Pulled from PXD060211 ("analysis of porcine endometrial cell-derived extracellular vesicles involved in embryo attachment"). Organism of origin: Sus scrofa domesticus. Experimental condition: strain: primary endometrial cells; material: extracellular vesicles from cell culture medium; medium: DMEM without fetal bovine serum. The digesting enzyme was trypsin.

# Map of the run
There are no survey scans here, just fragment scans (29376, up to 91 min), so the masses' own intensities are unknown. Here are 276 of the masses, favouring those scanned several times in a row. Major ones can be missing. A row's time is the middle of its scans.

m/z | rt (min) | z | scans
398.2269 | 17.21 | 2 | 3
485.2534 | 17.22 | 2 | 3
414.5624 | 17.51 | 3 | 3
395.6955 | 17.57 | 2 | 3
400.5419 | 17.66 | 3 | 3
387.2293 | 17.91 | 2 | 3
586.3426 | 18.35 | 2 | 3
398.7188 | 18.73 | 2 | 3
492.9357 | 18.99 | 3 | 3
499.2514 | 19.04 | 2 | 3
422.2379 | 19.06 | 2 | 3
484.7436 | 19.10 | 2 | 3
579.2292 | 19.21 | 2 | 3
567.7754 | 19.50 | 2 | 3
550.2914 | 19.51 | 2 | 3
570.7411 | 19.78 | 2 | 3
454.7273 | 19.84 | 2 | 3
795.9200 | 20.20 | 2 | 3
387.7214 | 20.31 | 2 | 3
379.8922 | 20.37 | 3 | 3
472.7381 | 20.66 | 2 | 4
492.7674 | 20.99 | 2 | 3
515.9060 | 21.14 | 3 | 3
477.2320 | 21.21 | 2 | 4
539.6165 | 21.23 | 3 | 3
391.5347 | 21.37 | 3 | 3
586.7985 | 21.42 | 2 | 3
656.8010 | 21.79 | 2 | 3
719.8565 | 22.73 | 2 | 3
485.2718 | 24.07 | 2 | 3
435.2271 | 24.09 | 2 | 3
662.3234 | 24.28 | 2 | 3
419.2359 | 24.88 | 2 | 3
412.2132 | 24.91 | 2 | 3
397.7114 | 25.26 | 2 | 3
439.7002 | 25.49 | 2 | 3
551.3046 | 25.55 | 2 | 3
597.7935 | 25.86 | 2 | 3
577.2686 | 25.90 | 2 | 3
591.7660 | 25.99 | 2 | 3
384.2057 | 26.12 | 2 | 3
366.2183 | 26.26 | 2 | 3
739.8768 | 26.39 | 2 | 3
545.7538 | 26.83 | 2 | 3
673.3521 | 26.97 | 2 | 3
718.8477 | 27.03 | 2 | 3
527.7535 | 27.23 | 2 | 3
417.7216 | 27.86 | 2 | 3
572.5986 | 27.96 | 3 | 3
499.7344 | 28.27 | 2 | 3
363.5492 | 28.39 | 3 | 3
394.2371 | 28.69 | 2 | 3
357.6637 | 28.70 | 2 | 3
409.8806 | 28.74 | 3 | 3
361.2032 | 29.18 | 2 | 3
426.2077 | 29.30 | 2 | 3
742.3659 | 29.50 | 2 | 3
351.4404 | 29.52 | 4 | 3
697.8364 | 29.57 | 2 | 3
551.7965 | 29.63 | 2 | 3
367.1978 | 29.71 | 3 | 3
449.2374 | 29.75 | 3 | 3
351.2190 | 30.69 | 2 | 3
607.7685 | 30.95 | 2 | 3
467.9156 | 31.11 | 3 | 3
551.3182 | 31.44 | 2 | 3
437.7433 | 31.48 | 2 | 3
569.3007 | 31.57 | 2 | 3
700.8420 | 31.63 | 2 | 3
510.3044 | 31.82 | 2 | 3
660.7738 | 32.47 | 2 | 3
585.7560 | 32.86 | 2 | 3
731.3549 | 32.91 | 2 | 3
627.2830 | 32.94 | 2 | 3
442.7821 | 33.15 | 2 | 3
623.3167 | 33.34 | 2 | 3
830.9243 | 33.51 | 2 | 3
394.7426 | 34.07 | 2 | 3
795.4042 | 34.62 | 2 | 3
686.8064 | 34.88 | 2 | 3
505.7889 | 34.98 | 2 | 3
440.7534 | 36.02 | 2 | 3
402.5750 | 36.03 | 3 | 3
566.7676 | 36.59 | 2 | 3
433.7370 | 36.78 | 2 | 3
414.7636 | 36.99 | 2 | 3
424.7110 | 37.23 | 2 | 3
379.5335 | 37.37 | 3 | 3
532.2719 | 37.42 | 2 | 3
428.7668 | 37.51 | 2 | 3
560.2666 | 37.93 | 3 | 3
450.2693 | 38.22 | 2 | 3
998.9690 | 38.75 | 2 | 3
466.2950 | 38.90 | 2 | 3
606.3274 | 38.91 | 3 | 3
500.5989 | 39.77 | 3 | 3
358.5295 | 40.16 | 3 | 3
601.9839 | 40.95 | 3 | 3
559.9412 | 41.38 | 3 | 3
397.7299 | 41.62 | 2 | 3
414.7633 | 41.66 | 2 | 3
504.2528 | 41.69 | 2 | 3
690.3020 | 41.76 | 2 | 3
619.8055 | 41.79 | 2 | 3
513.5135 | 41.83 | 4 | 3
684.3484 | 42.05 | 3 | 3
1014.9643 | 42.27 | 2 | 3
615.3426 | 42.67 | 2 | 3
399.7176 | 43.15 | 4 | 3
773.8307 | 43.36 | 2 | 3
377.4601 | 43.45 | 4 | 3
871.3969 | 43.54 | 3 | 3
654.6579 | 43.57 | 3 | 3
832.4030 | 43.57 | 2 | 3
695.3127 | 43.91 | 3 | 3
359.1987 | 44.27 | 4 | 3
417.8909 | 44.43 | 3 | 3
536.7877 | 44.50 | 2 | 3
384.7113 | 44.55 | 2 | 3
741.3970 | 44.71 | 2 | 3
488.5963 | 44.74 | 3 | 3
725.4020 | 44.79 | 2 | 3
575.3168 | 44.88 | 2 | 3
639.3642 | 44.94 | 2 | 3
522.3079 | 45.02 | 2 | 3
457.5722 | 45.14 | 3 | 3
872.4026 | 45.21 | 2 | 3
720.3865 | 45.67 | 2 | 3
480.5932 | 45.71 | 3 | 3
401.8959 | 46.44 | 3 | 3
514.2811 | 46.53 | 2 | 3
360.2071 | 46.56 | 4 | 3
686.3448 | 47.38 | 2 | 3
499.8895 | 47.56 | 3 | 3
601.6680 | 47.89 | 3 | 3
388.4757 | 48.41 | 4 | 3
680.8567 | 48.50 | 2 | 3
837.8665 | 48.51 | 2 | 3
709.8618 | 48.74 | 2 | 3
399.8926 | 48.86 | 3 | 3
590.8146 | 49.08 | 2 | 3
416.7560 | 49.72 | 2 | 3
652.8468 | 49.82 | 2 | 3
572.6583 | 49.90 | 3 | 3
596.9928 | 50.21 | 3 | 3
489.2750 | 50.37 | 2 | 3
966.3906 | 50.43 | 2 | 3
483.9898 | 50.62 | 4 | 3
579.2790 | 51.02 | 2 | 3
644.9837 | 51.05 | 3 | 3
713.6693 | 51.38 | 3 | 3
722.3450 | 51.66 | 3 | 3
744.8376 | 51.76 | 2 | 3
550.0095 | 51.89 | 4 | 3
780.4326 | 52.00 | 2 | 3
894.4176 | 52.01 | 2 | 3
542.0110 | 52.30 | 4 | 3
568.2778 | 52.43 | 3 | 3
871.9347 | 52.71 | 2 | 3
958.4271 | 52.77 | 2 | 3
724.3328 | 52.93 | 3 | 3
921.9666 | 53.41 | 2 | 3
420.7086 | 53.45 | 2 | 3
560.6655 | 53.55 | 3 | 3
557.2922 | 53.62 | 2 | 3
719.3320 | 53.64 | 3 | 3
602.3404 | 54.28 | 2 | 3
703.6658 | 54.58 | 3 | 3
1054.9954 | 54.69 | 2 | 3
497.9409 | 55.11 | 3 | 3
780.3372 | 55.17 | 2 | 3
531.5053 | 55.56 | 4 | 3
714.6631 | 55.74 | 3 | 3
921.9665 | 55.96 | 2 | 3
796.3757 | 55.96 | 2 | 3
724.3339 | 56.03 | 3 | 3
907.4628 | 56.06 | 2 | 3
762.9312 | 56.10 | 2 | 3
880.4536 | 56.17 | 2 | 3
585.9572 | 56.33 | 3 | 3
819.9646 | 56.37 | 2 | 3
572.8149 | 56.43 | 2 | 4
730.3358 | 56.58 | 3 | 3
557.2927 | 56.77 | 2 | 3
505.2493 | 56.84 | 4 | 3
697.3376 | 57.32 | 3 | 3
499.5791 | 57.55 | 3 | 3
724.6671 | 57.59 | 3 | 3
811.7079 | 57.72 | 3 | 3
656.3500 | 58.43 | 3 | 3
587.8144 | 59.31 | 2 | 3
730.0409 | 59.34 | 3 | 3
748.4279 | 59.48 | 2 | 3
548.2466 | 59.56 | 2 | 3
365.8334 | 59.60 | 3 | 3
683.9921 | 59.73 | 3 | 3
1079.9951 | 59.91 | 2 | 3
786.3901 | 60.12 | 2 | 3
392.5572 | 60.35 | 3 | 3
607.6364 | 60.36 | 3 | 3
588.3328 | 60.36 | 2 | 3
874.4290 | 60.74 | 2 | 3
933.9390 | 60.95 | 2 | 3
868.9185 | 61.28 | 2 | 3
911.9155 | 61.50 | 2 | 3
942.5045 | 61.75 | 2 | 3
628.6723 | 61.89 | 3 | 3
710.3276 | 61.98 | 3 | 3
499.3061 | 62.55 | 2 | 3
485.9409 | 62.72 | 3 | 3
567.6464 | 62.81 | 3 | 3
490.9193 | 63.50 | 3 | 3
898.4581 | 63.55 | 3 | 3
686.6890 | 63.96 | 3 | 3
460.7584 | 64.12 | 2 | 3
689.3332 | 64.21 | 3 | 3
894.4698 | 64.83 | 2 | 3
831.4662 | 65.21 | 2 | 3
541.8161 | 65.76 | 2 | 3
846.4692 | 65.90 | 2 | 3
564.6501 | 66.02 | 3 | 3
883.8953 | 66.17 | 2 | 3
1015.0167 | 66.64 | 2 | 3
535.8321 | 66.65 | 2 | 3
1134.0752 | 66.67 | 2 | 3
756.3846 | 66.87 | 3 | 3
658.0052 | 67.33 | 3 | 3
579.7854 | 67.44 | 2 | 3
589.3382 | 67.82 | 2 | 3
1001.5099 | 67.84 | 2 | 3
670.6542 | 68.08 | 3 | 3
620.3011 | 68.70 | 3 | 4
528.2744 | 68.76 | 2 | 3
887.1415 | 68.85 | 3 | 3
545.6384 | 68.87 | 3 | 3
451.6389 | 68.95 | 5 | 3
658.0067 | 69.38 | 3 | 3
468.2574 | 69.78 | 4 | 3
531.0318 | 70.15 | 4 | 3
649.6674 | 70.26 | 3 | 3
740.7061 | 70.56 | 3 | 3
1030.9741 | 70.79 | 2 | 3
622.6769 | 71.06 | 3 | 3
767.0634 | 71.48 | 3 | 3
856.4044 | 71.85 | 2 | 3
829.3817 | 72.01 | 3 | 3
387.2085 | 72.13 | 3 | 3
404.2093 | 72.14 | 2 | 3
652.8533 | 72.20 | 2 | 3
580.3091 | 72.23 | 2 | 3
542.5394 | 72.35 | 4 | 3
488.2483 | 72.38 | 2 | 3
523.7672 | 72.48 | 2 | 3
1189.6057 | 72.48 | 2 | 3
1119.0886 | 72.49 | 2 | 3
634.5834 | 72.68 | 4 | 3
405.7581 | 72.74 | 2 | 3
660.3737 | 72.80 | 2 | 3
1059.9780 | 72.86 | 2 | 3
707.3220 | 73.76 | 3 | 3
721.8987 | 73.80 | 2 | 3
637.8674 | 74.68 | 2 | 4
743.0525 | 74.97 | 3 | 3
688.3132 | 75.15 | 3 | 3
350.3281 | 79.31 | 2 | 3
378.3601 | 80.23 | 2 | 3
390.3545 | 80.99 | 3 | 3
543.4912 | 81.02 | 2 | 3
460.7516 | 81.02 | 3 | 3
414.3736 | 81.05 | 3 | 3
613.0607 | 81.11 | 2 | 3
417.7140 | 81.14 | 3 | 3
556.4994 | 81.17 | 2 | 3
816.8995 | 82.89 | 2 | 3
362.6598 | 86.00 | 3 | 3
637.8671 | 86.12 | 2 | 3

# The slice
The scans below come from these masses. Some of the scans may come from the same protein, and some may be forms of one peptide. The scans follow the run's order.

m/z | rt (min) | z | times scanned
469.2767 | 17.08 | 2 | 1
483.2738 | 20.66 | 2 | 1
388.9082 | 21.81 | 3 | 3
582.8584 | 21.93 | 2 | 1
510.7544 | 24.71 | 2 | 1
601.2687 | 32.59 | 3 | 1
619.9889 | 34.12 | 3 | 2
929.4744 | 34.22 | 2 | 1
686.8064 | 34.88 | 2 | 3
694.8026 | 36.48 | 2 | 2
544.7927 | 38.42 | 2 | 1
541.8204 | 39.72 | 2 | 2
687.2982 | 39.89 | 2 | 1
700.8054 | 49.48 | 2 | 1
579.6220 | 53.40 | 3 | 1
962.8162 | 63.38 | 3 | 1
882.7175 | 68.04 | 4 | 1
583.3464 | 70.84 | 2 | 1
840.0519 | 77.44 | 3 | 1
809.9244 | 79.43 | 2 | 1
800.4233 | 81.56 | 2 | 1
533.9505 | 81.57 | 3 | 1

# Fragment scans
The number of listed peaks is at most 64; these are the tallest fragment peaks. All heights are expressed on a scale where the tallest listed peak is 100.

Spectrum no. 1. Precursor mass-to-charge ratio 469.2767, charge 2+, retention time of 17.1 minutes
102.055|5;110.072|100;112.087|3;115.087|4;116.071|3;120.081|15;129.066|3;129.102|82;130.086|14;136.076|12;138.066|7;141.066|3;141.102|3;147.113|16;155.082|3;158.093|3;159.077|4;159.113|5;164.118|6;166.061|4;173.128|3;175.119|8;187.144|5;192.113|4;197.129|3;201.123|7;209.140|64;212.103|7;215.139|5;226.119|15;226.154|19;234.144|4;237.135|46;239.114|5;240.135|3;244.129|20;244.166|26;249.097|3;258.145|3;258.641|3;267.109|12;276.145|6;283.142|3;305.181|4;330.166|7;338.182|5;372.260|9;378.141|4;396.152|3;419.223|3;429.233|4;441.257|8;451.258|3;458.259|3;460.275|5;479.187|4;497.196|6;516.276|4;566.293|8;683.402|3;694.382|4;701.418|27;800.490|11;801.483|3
Peptide: HVTLDKPK (99%)
From: Beta-2-microglobulin (B2M, Q07717)
Peaks accounted for:
immonium H	110.072
y1-H2O	129.102
a2	209.140
b2	237.135
y6	701.418
y2	244.166
int(DK)	244.129
y2-H2O	226.154
y1	147.113
y1-NH3	130.086
y7	800.490
y3	372.260
b5	566.293
int(VT)	201.123
int(TLD)	330.166
int(TL)	215.139
int(TL-CO)	187.144
p-H2O++	460.275
b3	338.182
int(VTLD)	429.233
b6	694.382
int(VT-CO)	173.128
int(TLDK)	458.259
int(TL-H2O)	197.129
y6-H2O	683.402

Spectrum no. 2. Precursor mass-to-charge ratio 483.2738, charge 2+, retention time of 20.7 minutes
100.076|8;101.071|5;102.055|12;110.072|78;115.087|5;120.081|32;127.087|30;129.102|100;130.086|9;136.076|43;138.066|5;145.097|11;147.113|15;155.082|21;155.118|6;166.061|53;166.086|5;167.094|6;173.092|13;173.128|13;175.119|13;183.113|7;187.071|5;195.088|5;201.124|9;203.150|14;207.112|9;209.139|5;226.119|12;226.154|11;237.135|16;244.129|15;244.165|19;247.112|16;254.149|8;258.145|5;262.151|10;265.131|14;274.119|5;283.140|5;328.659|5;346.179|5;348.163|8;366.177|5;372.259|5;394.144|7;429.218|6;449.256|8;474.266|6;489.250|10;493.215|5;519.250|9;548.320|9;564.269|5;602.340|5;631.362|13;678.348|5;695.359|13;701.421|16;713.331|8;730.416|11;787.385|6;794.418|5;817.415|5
Relative to scan 1, the neutral mass is about 27.99 Da heavier. Shared peaks include scan 1's y1, y2, y3 and y6. Moved by the same mass: that scan's b2 to 265.131, b3 to 366.177.
Peptide: [Formyl]-HVTLDKPK (90%)
From: Beta-2-microglobulin (B2M, Q07717)
Peaks accounted for:
y1-H2O	129.102
immonium H	110.072
b1	166.061
y2	244.165
y6	701.421
a2	237.135
y1	147.113
b2	265.131
y2-H2O	226.154
y1-NH3	130.086
b3-H2O	348.163
p-H2O++	474.266
y3	372.259
a1	138.066
b3	366.177

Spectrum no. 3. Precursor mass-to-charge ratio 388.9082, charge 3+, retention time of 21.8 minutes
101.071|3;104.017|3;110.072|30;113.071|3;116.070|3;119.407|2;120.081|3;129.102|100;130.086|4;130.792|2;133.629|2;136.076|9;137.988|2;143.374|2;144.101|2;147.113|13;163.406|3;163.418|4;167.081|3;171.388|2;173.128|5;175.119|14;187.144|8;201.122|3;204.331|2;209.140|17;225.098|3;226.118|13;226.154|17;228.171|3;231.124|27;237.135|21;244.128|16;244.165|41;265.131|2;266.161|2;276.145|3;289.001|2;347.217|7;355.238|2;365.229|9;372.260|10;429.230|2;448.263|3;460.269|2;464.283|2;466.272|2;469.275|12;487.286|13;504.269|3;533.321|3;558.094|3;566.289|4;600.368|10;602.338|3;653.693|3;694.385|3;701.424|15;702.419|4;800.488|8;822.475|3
Against scan 1, this peptide measures about 227.16 Da heavier. The peaks in common include that scan's y1, y2, y3, y6 and y7.
Peptide: VKHVTLDKPK (99%)
From: Beta-2-microglobulin (B2M, Q07717)
Peaks accounted for:
y1-H2O	129.102
y2	244.165
immonium H	110.072
y2-H2O	226.154
y6	701.424
y1	147.113
y4	487.286
y8++	469.275
y3	372.260
y5	600.368
b3	365.229
y7	800.488
b3-H2O	347.217
y1-NH3	130.086
y9++	533.321
b2	228.171
y8-H2O++	460.269

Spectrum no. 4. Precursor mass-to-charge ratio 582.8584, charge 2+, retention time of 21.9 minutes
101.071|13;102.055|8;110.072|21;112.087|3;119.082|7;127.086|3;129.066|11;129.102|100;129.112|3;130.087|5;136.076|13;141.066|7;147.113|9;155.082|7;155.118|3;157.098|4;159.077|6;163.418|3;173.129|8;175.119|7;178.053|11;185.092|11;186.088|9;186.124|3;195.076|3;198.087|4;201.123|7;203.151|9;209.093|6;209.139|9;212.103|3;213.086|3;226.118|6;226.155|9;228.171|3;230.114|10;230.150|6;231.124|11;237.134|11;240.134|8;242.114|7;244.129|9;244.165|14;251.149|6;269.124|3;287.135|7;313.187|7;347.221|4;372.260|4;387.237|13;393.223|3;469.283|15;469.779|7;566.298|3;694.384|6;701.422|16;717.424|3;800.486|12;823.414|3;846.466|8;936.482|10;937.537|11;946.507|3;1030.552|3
Same neutral mass as scan 3, in a different charge state and at about the same time. The peaks in common include scan 3's b2, y1, y2, y3, y6, y7 and y8++.
Peptide: VKHVTLDKPK (99%)
From: Beta-2-microglobulin (B2M, Q07717)
Peaks accounted for:
y1-H2O	129.102
immonium H	110.072
y6	701.422
y8++	469.283
y2	244.165
y7	800.486
y8	937.537
y1	147.113
y2-H2O	226.155
y1-NH3	130.087
b3-H2O	347.221
y3	372.260
b2	228.171

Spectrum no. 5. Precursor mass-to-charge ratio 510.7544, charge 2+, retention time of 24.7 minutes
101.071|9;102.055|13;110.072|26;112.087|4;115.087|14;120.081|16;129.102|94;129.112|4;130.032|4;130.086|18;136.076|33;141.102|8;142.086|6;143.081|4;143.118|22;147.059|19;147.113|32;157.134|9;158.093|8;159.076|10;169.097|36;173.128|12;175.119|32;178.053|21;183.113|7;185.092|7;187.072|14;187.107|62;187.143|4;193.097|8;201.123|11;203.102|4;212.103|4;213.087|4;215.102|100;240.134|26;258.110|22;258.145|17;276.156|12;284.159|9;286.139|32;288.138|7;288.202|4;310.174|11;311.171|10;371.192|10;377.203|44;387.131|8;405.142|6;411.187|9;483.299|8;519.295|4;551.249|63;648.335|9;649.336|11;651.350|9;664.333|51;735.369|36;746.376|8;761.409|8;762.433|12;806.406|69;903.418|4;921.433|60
Peptide: VDAALC[+71.0371]TEK (90%)
From: Hemopexin (HPX, P50828)
Peaks accounted for:
b2	215.102
y1-H2O	129.102
y7	806.406
y4	551.249
a2	187.107
y8	921.433
y5	664.333
y3	377.203
y6	735.369
y1	147.113
b3	286.139
int(DAA)	258.110
y1-NH3	130.086
a3	258.145
int(AA-CO)	115.087
int(DA)	187.072
immonium E	102.055
y2	276.156
int(DA-CO)	159.076
int(DAAL)	371.192
int(C[+71.0371]TE-H2O)	387.131
int(LC[+71.0371])	288.138
int(C[+71.0371]TE)	405.142
int(AA)	143.081
y8-H2O	903.418

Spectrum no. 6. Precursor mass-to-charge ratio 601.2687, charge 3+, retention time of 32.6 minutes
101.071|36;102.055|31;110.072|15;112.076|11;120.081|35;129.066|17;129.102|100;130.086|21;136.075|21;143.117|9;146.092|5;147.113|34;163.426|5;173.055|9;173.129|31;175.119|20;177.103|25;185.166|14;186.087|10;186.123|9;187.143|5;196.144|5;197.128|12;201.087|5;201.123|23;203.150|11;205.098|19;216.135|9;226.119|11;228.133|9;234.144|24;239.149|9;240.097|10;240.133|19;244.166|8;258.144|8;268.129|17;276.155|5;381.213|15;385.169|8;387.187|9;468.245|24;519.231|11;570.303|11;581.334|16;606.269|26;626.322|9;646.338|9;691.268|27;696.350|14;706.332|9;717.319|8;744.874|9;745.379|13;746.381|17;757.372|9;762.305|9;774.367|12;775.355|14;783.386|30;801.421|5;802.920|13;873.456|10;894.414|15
Peptide: N[Deamidated]GEKM[Oxidation]NAEQSDLSFSK (95%)
From: Beta-2-microglobulin (B2M, Q07717)
Peaks accounted for:
y1-H2O	129.102
immonium Q	101.071
immonium F	120.081
y1	147.113
immonium E	102.055
y7	783.386
b6	691.268
y4	468.245
y2	234.144
y1-NH3	130.086
y5	581.334
y8-NH3	894.414
y3	381.213
y6	696.350
y2-H2O	216.135
b2	173.055
b7	762.305

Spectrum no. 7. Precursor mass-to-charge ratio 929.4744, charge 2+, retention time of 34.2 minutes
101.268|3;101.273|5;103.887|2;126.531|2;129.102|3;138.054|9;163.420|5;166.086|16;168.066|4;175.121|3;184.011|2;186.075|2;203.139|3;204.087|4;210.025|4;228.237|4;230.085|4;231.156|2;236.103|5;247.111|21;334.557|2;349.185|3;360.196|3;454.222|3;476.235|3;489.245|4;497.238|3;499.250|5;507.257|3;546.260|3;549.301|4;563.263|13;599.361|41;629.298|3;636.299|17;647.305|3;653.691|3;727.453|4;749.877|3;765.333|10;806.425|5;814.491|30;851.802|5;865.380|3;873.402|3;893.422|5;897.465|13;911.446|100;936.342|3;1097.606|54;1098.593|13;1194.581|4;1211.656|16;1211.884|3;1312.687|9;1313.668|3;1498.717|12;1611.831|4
Peptide: unidentified

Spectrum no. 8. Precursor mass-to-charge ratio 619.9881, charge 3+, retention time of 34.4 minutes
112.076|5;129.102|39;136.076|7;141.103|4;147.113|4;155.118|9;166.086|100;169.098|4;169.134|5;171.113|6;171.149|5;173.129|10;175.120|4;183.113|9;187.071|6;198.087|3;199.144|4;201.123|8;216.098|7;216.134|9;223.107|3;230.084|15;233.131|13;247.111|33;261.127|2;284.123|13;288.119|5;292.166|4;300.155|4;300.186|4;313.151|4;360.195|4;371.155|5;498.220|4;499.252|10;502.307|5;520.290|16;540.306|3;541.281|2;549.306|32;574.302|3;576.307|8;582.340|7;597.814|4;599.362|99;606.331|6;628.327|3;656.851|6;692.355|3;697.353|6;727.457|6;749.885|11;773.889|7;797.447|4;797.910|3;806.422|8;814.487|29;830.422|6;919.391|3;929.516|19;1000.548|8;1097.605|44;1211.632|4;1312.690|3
Peptide: unidentified

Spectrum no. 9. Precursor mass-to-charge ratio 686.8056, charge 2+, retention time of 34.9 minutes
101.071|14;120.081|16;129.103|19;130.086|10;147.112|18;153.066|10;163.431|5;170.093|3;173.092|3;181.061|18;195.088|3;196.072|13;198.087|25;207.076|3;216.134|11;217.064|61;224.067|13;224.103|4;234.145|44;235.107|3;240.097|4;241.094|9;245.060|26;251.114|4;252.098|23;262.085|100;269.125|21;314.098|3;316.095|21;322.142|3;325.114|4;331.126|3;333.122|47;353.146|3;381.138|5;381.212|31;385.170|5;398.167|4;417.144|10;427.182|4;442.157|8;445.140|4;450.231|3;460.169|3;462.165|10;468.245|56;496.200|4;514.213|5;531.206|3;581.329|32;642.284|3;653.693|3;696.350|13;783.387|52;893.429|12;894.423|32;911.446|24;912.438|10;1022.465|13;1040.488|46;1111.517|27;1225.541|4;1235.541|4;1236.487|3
Relative to scan 6, this peptide measures about 429.19 Da lighter. Recurring here: that scan's y1, y2, y3, y4, y5, y6 and y7. Moved by the same mass: that scan's b6 to 262.085 (b2 here), b7 to 333.122 (b3 here).
Peptide: M[Oxidation]NAEQSDLSFSK (99%)
From: Beta-2-microglobulin (B2M, Q07717)
Peaks accounted for:
b2	262.085
y4	468.245
y7	783.387
b3	333.122
y9	1040.488
y2	234.145
y5	581.329
y8-NH3	894.423
y3	381.212
y10	1111.517
b2-NH3	245.060
b2-CH4SO	198.087
y8	911.446
b3-CH4SO	269.125
b3-NH3	316.095
y1-H2O	129.103
y1	147.112
immonium F	120.081
immonium Q	101.071
y6	696.350
y8-H2O	893.429
y2-H2O	216.134
y1-NH3	130.086
b4	462.165
b4-CH4SO	398.167
b4-NH3	445.140
int(QSD)	331.126
int(EQSD)	460.169
y4-H2O	450.231
int(SF)	235.107
int(SFS)	322.142

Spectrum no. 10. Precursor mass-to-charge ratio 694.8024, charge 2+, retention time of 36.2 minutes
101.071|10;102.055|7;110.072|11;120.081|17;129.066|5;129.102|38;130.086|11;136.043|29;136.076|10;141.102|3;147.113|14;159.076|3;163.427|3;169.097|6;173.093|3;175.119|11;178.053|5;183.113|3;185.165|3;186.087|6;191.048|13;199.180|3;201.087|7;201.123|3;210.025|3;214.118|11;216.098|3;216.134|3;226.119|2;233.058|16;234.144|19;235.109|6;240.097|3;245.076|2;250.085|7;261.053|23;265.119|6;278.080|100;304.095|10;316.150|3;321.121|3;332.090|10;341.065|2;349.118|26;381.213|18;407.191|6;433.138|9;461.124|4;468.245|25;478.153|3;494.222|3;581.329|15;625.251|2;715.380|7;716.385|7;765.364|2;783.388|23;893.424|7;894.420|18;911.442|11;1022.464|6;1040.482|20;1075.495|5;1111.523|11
Against scan 9, this peptide measures about 15.99 Da heavier. Recurring here: that scan's y2, y3, y4, y5, y7, y8, y9 and y10. Shifted by that mass: that scan's b2 to 278.080, b3 to 349.118.
Peptide: M[Dioxidation]NAEQSDLSFSK (85%) / other (15%)
From: Beta-2-microglobulin (B2M, Q07717)
Peaks accounted for:
b2	278.080
y1-H2O	129.102
a1	136.043
b3	349.118
y4	468.245
b2-NH3	261.053
y7	783.388
y9	1040.482
y2	234.144
y8-NH3	894.420
y3	381.213
immonium F	120.081
y5	581.329
y1	147.113
y1-NH3	130.086
y10	1111.523
y8	911.442
immonium Q	101.071
b3-NH3	332.090
immonium E	102.055
a2	250.085
int(AE)	201.087
int(SF)	235.109
int(NA)	186.087
int(LS)	201.123
y2-H2O	216.134
int(SDL)	316.150
int(QS)	216.098
int(LS-H2O)	183.113
int(AE-CO)	173.093
a3	321.121

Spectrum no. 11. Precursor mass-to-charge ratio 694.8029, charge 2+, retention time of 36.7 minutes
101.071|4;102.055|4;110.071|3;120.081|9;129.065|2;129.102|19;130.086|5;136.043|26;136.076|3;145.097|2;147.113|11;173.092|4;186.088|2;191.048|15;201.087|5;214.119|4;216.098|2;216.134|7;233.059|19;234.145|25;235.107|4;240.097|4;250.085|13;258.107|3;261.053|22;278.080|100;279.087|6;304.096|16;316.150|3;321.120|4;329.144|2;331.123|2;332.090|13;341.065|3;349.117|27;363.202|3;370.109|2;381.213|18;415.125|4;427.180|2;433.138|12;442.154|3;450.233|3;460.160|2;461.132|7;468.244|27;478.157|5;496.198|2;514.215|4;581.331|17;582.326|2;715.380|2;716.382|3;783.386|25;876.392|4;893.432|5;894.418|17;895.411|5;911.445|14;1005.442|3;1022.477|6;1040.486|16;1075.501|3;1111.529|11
Same precursor as scan 10. Shared peaks include scan 10's y2, y3, y4, y5, y7, y8, y9 and y10.
Peptide: M[Dioxidation]NAEQSDLSFSK (85%) / other (15%)
From: Beta-2-microglobulin (B2M, Q07717)
Peaks accounted for:
b2	278.080
b3	349.117
y4	468.244
a1	136.043
y7	783.386
y2	234.145
b2-NH3	261.053
y1-H2O	129.102
y3	381.213
y5	581.331
y8-NH3	894.418
y9	1040.486
y8	911.445
b3-NH3	332.090
a2	250.085
y10	1111.529
y1	147.113
immonium F	120.081
b4-NH3	461.132
y2-H2O	216.134
y9-H2O	1022.477
y8-H2O	893.432
int(AE)	201.087
b4	478.157
y1-NH3	130.086
int(AE-CO)	173.092
immonium Q	101.071
int(EQ-H2O)	240.097
int(SF)	235.107
immonium E	102.055
a3	321.120
int(SDL)	316.150
y4-H2O	450.233
int(EQ)	258.107
y3-H2O	363.202
int(QSD)	331.123
int(NA)	186.088
int(QS)	216.098
int(AEQ)	329.144

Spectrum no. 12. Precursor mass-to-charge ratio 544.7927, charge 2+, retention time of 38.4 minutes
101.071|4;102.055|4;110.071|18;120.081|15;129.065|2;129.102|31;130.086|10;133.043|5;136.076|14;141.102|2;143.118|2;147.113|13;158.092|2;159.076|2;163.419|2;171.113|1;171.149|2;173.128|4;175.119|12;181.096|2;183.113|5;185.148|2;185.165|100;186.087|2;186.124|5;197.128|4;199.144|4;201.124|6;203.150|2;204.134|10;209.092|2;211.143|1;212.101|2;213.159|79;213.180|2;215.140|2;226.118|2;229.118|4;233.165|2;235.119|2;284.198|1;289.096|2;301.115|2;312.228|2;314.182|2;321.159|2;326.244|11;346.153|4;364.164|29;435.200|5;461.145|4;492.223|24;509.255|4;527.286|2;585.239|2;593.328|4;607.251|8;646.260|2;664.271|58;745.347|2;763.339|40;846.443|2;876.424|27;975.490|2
Peptide: IVIVGDGGC[+71.0371]GK (90%)
From: Ras homolog family member F, filopodia associated (A0A8D1TVH4)
Peaks accounted for:
a2	185.165
b2	213.159
y7	664.271
y8	763.339
y1-H2O	129.102
y9	876.424
y5	492.223
y1	147.113
b3	326.244
y1-NH3	130.086
y2	204.134
y6	607.251
y2-H2O	186.124
y4	435.200
int(VIV)	312.228
y10	975.490
int(GGC[+71.0371])	289.096
y7-H2O	646.260

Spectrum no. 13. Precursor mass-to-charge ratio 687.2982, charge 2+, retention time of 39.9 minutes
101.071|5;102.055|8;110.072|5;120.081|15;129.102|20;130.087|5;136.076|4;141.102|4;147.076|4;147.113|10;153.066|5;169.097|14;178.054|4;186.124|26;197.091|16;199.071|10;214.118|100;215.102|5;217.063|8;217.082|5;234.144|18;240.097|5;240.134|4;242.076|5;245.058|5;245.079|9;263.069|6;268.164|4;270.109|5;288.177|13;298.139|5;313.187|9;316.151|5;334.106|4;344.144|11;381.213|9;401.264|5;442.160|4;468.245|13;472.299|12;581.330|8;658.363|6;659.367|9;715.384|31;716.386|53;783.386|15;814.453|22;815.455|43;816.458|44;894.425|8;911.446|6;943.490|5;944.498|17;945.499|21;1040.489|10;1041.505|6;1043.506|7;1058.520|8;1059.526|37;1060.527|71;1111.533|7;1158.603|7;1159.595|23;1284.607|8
Relative to scan 9, this peptide measures about 0.99 Da heavier. The peaks in common include that scan's y2, y3, y4, y5, y7, y8, y9 and y10. Shifted by that mass: scan 9's b2 to 263.069, b3 to 334.106.
Peptide: M[Oxidation]N[Deamidated]AEQSDLSFSK (99%)
From: Beta-2-microglobulin (B2M, Q07717)
Peaks accounted for:
y1-H2O	129.102
y2	234.144
immonium F	120.081
y7	783.386
y4	468.245
y9	1040.489
b2-CH4SO	199.071
y1	147.113
y3	381.213
y5	581.330
immonium E	102.055
y8-NH3	894.425
y10	1111.533
y8	911.446
b2	263.069
b3-CH4SO	270.109
y1-NH3	130.087
immonium Q	101.071
b2-H2O	245.058
b3	334.106

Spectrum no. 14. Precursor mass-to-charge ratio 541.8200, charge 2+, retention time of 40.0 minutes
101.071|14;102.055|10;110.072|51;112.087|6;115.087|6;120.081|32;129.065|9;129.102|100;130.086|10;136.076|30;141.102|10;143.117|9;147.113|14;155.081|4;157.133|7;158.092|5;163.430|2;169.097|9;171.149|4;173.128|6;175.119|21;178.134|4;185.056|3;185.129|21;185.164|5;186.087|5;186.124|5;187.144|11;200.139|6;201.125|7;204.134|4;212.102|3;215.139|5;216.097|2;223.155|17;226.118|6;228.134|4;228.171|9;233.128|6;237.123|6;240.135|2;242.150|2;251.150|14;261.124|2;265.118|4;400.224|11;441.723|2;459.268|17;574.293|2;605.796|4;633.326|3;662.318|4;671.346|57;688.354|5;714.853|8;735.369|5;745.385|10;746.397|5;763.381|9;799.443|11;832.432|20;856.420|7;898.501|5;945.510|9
Peptide: IAVKPDGVQR (98%)
From: Nucleoside diphosphate kinase B (NME2, Q2EN76)
Peaks accounted for:
y6	671.346
y1	175.119
b2	185.129
y4	459.268
immonium Q	101.071
y7++	400.224
y7	799.443
a2	157.133
immonium R-NH3	112.087
y8	898.501
y1-NH3	158.092
y5	574.293

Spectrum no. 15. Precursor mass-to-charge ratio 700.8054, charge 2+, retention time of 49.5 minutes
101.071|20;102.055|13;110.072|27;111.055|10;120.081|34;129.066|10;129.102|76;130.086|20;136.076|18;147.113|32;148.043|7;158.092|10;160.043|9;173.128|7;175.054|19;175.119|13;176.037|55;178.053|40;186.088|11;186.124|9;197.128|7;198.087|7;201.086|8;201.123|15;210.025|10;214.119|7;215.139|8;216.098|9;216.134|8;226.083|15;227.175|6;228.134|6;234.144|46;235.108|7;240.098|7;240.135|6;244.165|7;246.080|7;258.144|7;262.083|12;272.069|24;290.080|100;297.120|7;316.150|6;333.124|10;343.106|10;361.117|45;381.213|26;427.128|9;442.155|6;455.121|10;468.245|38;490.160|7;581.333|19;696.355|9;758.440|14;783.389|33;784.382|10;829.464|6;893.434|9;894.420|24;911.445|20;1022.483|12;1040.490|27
Against scan 9, the neutral mass is about 28.00 Da heavier. Shared peaks include scan 9's y2, y3, y4, y5, y6, y7, y8 and y9. Shifted by that mass: scan 9's b2 to 290.080, b3 to 361.117, b4 to 490.160.
Peptide: [Formyl]-M[Oxidation]NAEQSDLSFSK (90%)
From: Beta-2-microglobulin (B2M, Q07717)
Peaks accounted for:
b2	290.080
y1-H2O	129.102
b1	176.037
y2	234.144
b3	361.117
y4	468.245
immonium F	120.081
y7	783.389
y1	147.113
y9	1040.490
y3	381.213
y8-NH3	894.420
b2-H2O	272.069
immonium Q	101.071
y1-NH3	130.086
y8	911.445
y5	581.333
int(LS)	201.123
b2-CH4SO	226.083
immonium E	102.055
y9-H2O	1022.483
a2	262.083
int(NA)	186.088
a3	333.124
b3-H2O	343.106
int(NA-CO)	158.092
y6	696.355
y8-H2O	893.434
int(QS)	216.098
y2-H2O	216.134
int(AE)	201.086
a1	148.043
int(QS-H2O)	198.087
int(SF)	235.108
int(LS-CO)	173.128
b3-CH4SO	297.120
b4	490.160
int(SDL)	316.150

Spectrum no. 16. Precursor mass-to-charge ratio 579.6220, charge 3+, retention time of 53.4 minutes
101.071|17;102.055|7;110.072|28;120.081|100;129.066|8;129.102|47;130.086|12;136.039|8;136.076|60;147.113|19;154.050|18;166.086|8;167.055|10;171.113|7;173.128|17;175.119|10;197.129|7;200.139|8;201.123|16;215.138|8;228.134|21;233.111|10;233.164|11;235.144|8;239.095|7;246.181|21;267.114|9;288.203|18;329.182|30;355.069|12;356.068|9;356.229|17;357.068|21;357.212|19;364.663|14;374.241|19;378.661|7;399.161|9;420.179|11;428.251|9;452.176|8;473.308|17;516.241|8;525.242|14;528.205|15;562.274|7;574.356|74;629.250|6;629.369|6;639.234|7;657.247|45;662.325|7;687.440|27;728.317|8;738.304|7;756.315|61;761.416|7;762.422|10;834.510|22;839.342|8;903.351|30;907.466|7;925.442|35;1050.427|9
Peptide: SSSHEEVM[Oxidation]FLTVQVK (99%)
From: Alpha-2-macroglobulin (A0A480SMD8)
Peaks accounted for:
immonium F	120.081
y5	574.356
b7	756.315
y1-H2O	129.102
b6	657.247
int(TVQ)	329.182
b8	903.351
immonium H	110.072
y6	687.440
y7	834.510
int(VQ)	228.134
y2	246.181
y3-NH3	357.212
y1	147.113
y3	374.241
y3-H2O	356.229
int(TV-CO)	173.128
y4	473.308
immonium Q	101.071
int(TV)	201.123
b5	528.205
y1-NH3	130.086
b4	399.161
int(TVQV)	428.251
b9	1050.427
a7	728.317
b8++	452.176
int(LT)	215.138
int(VQ-CO)	200.139
b7-H2O	738.304
b6-H2O	639.234
immonium E	102.055
b7++	378.661
int(LT-H2O)	197.129
a6	629.250

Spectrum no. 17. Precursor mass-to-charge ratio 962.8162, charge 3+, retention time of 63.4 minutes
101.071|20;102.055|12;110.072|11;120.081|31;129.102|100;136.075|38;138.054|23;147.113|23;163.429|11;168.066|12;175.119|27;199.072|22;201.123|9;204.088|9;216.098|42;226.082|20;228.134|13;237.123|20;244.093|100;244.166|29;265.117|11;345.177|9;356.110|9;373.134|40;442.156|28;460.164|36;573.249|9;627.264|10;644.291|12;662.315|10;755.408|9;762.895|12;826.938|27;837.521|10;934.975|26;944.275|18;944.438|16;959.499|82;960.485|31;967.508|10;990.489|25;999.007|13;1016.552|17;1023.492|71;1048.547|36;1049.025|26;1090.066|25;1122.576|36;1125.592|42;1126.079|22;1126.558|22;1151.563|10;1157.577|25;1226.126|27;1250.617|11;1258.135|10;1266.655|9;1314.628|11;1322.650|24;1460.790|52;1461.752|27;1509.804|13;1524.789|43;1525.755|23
Peptide: NEESLAFVQTDKPIYKPEQTVM[Oxidation]FR (99%)
From: Alpha-2-macroglobulin (A0A480SMD8)
Peaks accounted for:
b2	244.093
y8	1023.492
y12-CH4SO	1460.790
y12	1524.789
y19-CH4SO++	1125.592
a2	216.098
b3	373.134
immonium Y	136.075
y17++	1048.547
b4	460.164
immonium F	120.081
b4-H2O	442.156
y1	175.119
y13++	826.938
y15++	934.975
y19++	1157.577
y16-NH3++	990.489
b2-H2O	226.082
immonium Q	101.071
int(VQ)	228.134
y16++	999.007
y12++	762.895
immonium E	102.055
b6	644.291
y10	1314.628
b20-NH3++	1151.563
b6-NH3	627.264
int(TDK)	345.177
b3-NH3	356.110
int(SL)	201.123
b5	573.249

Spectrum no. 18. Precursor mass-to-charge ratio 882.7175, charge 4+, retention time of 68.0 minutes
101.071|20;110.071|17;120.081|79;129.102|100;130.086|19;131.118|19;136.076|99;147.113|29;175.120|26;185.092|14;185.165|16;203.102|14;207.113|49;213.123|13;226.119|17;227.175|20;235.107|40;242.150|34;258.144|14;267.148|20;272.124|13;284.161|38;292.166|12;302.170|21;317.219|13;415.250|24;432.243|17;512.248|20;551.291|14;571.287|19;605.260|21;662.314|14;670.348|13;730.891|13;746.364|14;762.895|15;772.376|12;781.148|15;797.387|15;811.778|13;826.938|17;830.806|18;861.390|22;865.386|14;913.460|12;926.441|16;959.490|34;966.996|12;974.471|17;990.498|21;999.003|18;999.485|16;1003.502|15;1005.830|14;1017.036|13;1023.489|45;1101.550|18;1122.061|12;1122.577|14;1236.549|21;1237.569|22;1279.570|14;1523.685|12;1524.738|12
Compared with scan 17, this peptide measures about 641.41 Da heavier. Recurring here: scan 17's y1, y8, y12++, y13++ and y16++.
Peptide: TTVLVKNEESLAFVQTDKPIYKPEQTVM[Oxidation]FR (90%)
From: Alpha-2-macroglobulin (A0A480SMD8)
Peaks accounted for:
immonium Y	136.076
immonium F	120.081
y8	1023.489
b3-H2O	284.161
y8-CH4SO	959.490
y1	175.120
b4	415.250
y16-NH3++	990.498
b3	302.170
y8++	512.248
immonium Q	101.071
y16++	999.003
y13++	826.938
y7	926.441
y6	797.387
y12++	762.895
b2-H2O	185.092
b2	203.102
b10++	551.291
y12-CH4SO++	730.891
y18++	1122.061

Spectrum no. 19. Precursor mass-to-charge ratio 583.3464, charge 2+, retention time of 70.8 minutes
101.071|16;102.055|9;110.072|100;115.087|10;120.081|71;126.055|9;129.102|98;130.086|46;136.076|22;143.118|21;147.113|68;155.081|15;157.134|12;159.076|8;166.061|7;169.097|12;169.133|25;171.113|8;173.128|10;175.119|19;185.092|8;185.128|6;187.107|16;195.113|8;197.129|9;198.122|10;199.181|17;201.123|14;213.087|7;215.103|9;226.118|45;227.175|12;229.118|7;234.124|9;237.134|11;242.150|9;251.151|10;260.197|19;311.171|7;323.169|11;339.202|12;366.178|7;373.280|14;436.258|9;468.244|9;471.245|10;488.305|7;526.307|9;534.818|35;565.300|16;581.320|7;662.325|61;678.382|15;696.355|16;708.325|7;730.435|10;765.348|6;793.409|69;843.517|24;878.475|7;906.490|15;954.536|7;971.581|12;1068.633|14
Peptide: PPQIEIDLLK (99%)
From: Beta-2-microglobulin (B2M, Q07717)
Peaks accounted for:
y1-H2O	129.102
b7	793.409
y1	147.113
y1-NH3	130.086
y9++	534.818
y7	843.517
y2	260.197
immonium Q	101.071
int(PQIEID)	696.355
b5	565.300
b8	906.490
b6	678.382
y3	373.280
y9	1068.633
y8	971.581
int(PQI)	339.202
b3	323.169
int(IEID)	471.245
y6	730.435
b4	436.258
y9-NH3++	526.307
int(PQIE)	468.244
immonium E	102.055
b2	195.113
y4	488.305

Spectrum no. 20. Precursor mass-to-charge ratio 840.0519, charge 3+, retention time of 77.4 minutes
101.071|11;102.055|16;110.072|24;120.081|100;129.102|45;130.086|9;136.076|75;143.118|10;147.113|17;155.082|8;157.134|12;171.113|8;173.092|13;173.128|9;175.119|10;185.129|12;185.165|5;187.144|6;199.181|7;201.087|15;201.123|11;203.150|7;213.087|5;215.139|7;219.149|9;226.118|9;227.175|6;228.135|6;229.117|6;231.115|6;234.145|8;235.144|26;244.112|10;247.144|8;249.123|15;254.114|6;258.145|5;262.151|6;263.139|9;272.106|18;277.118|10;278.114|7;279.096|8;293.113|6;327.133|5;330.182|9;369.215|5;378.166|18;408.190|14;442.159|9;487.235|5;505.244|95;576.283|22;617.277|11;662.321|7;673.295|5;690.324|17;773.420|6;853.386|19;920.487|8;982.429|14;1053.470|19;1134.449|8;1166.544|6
Peptide: VYDYYETAEFAIAEYNAPC[+71.0371]SK (90%)
From: Alpha-2-macroglobulin (A0A480SMD8)
Peaks accounted for:
immonium F	120.081
y4	505.244
immonium Y	136.076
y1-H2O	129.102
a2	235.144
y5	576.283
y7	853.386
y9	1053.470
int(PC[+71.0371])	272.106
b3	378.166
y6	690.324
y1	147.113
immonium E	102.055
int(EF-CO)	249.123
int(AE)	201.087
y8	982.429
y3	408.190
int(TA)	173.092
int(AI-CO)	157.134
int(AI)	185.129
int(PC[+71.0371]-CO)	244.112
int(EF)	277.118
y1-NH3	130.086
b2	263.139
int(YDY)	442.159
y2	234.145
int(TA-H2O)	155.082
int(YD)	279.096
int(YN)	278.114
int(YE)	293.113
y10	1166.544
y6-NH3	673.295
y4-H2O	487.235
int(YY)	327.133

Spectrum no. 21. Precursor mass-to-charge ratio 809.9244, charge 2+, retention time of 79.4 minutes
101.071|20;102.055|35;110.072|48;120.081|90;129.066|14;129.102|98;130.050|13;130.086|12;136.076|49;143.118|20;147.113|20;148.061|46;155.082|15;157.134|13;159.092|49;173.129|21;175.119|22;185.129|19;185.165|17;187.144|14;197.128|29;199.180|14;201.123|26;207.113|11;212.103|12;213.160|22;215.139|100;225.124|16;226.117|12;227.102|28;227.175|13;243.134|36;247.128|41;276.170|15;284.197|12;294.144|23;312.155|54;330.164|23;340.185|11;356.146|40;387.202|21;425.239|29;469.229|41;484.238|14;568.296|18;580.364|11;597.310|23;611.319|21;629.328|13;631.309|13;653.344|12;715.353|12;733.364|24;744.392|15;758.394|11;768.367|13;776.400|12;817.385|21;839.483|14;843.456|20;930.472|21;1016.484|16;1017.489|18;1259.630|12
Peptide: EISLWFKPEELVE (99%)
From: Nucleoside diphosphate kinase B (NME2, Q2EN76)
Peaks accounted for:
a2	215.139
immonium F	120.081
b3-H2O	312.155
immonium W	159.092
y1	148.061
int(PEEL)	469.229
y2	247.128
int(PEE)	356.146
b2	243.134
a1	102.055
b4-H2O	425.239
b3	330.164
b5-H2O	611.319
int(SLW)	387.202
y7	843.456
int(PEELV)	568.296
b2-H2O	225.124
int(KPEE)	484.238
y1-H2O	130.050
b5	629.328
b10	1259.630
y6	715.353
b6	776.400
b6-H2O	758.394

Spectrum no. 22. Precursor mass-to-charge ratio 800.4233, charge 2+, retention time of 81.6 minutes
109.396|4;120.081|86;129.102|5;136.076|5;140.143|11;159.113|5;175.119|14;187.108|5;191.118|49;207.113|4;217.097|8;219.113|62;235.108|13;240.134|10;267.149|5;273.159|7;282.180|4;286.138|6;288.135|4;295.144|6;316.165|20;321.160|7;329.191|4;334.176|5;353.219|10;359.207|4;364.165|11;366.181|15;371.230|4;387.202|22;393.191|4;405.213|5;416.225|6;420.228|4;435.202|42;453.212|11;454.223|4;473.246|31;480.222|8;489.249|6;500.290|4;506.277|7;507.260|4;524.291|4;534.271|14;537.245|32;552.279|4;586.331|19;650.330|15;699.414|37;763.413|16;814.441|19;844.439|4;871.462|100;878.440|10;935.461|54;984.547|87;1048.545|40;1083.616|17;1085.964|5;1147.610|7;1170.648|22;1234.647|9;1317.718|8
Peptide: AFFSVLGDLLGSAM[Oxidation]R (90%)
From: Alpha-2-macroglobulin (A0A480SMD8)
Peaks accounted for:
y9-CH4SO	871.462
y10-CH4SO	984.547
immonium F	120.081
b2	219.113
y9	935.461
a2	191.118
b4-H2O	435.202
y10	1048.545
y7-CH4SO	699.414
y5	537.245
y5-CH4SO	473.246
y12-CH4SO	1170.648
int(FSV-H2O)	316.165
y8-CH4SO	814.441
y6-CH4SO	586.331
y11-CH4SO	1083.616
y7	763.413
b3	366.181
y6	650.330
y1	175.119
b5-H2O	534.271
int(FS)	235.108
b4	453.212
y8	878.440
y12	1234.647
y4	480.222
int(FS-H2O)	217.097
y13-CH4SO	1317.718
y11	1147.610
y4-CH4SO	416.225
int(LGD)	286.138
int(FF)	295.144
int(FF-CO)	267.149
int(FSV)	334.176
int(SV-CO)	159.113
int(SV)	187.108
int(FS-CO)	207.113
int(LLGS)	371.230
a5	524.291
y3-CH4SO	329.191
y3	393.191
b5	552.279

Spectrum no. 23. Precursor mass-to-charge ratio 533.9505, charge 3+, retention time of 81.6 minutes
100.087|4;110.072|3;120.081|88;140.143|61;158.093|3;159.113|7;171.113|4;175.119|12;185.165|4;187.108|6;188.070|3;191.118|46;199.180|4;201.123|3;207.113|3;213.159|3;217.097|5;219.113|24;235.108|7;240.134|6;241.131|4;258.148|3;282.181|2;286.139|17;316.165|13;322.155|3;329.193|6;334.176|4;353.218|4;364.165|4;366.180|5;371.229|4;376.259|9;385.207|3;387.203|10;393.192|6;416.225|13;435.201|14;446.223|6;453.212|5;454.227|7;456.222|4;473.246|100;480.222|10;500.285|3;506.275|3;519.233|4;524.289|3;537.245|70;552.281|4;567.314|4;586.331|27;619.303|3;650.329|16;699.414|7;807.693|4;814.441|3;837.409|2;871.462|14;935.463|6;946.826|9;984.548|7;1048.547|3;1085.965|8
Same neutral mass as scan 22, at another charge and at about the same time. The peaks in common include scan 22's b5, y1, y3, y4, y5, y6, y9 and y10.
Peptide: AFFSVLGDLLGSAM[Oxidation]R (90%)
From: Alpha-2-macroglobulin (A0A480SMD8)
Peaks accounted for:
y5-CH4SO	473.246
immonium F	120.081
y5	537.245
a2	191.118
y6-CH4SO	586.331
b2	219.113
int(LGD)	286.139
y6	650.329
b4-H2O	435.201
y9-CH4SO	871.462
y4-CH4SO	416.225
int(FSV-H2O)	316.165
y1	175.119
y4	480.222
int(FS)	235.108
y10-CH4SO	984.548
y7-CH4SO	699.414
int(SV-CO)	159.113
y3-CH4SO	329.193
y3	393.192
int(SV)	187.108
y9	935.463
int(FS-H2O)	217.097
b4	453.212
b3	366.180
y5-H2O	519.233
int(LG)	171.113
b5	552.281
int(FSV)	334.176
int(LLGS)	371.229
int(VL-CO)	185.165
int(FS-CO)	207.113
y1-NH3	158.093
y2	322.155
y10	1048.547
int(VL)	213.159
y8-CH4SO	814.441
a5	524.289
int(VLGD)	385.207
b8	837.409

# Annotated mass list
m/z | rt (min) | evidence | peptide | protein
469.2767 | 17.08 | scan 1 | HVTLDKPK | B2M
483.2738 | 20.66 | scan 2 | [Formyl]-HVTLDKPK | B2M
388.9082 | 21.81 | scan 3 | VKHVTLDKPK | B2M
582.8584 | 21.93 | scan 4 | VKHVTLDKPK | B2M
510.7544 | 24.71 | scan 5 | VDAALC[+71.0371]TEK | HPX
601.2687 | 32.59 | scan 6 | N[Deamidated]GEKM[Oxidation]NAEQSDLSFSK | B2M
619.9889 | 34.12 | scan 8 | no label | -
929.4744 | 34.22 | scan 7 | no label | -
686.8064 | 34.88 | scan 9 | M[Oxidation]NAEQSDLSFSK | B2M
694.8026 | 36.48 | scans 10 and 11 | M[Dioxidation]NAEQSDLSFSK | B2M
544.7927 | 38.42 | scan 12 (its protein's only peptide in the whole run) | IVIVGDGGC[+71.0371]GK | Ras homolog family member F, filopodia associated (A0A8D1TVH4) (rests on one peptide)
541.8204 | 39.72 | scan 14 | IAVKPDGVQR | NME2
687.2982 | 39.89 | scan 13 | M[Oxidation]N[Deamidated]AEQSDLSFSK | B2M
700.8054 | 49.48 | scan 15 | [Formyl]-M[Oxidation]NAEQSDLSFSK | B2M
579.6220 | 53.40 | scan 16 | SSSHEEVM[Oxidation]FLTVQVK | Alpha-2-macroglobulin (A0A480SMD8)
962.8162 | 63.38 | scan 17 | NEESLAFVQTDKPIYKPEQTVM[Oxidation]FR | Alpha-2-macroglobulin (A0A480SMD8)
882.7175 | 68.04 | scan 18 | TTVLVKNEESLAFVQTDKPIYKPEQTVM[Oxidation]FR | Alpha-2-macroglobulin (A0A480SMD8)
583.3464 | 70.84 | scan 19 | PPQIEIDLLK | B2M
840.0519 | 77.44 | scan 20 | VYDYYETAEFAIAEYNAPC[+71.0371]SK | Alpha-2-macroglobulin (A0A480SMD8)
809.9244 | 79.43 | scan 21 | EISLWFKPEELVE | NME2
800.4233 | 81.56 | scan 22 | AFFSVLGDLLGSAM[Oxidation]R | Alpha-2-macroglobulin (A0A480SMD8)
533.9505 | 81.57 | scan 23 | AFFSVLGDLLGSAM[Oxidation]R | Alpha-2-macroglobulin (A0A480SMD8)

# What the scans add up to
- Scans 1, 2, 3, 4, 6, 9, 10, 11, 13, 15 and 19: 5 peptides of Beta-2-microglobulin (B2M, Q07717). These scans cover residues 52-77 and 101-110 of its 118 residues.
- Scans 14 and 21: 2 peptides of Nucleoside diphosphate kinase B (NME2, Q2EN76). These scans cover residues 9-18 and 129-141 of its 152 residues.
- Scans 16, 17, 18, 20, 22 and 23: 5 peptides of Alpha-2-macroglobulin (A0A480SMD8). These scans cover residues 94-108, 118-147, 951-965 and 1453-1473 of its 1478 residues.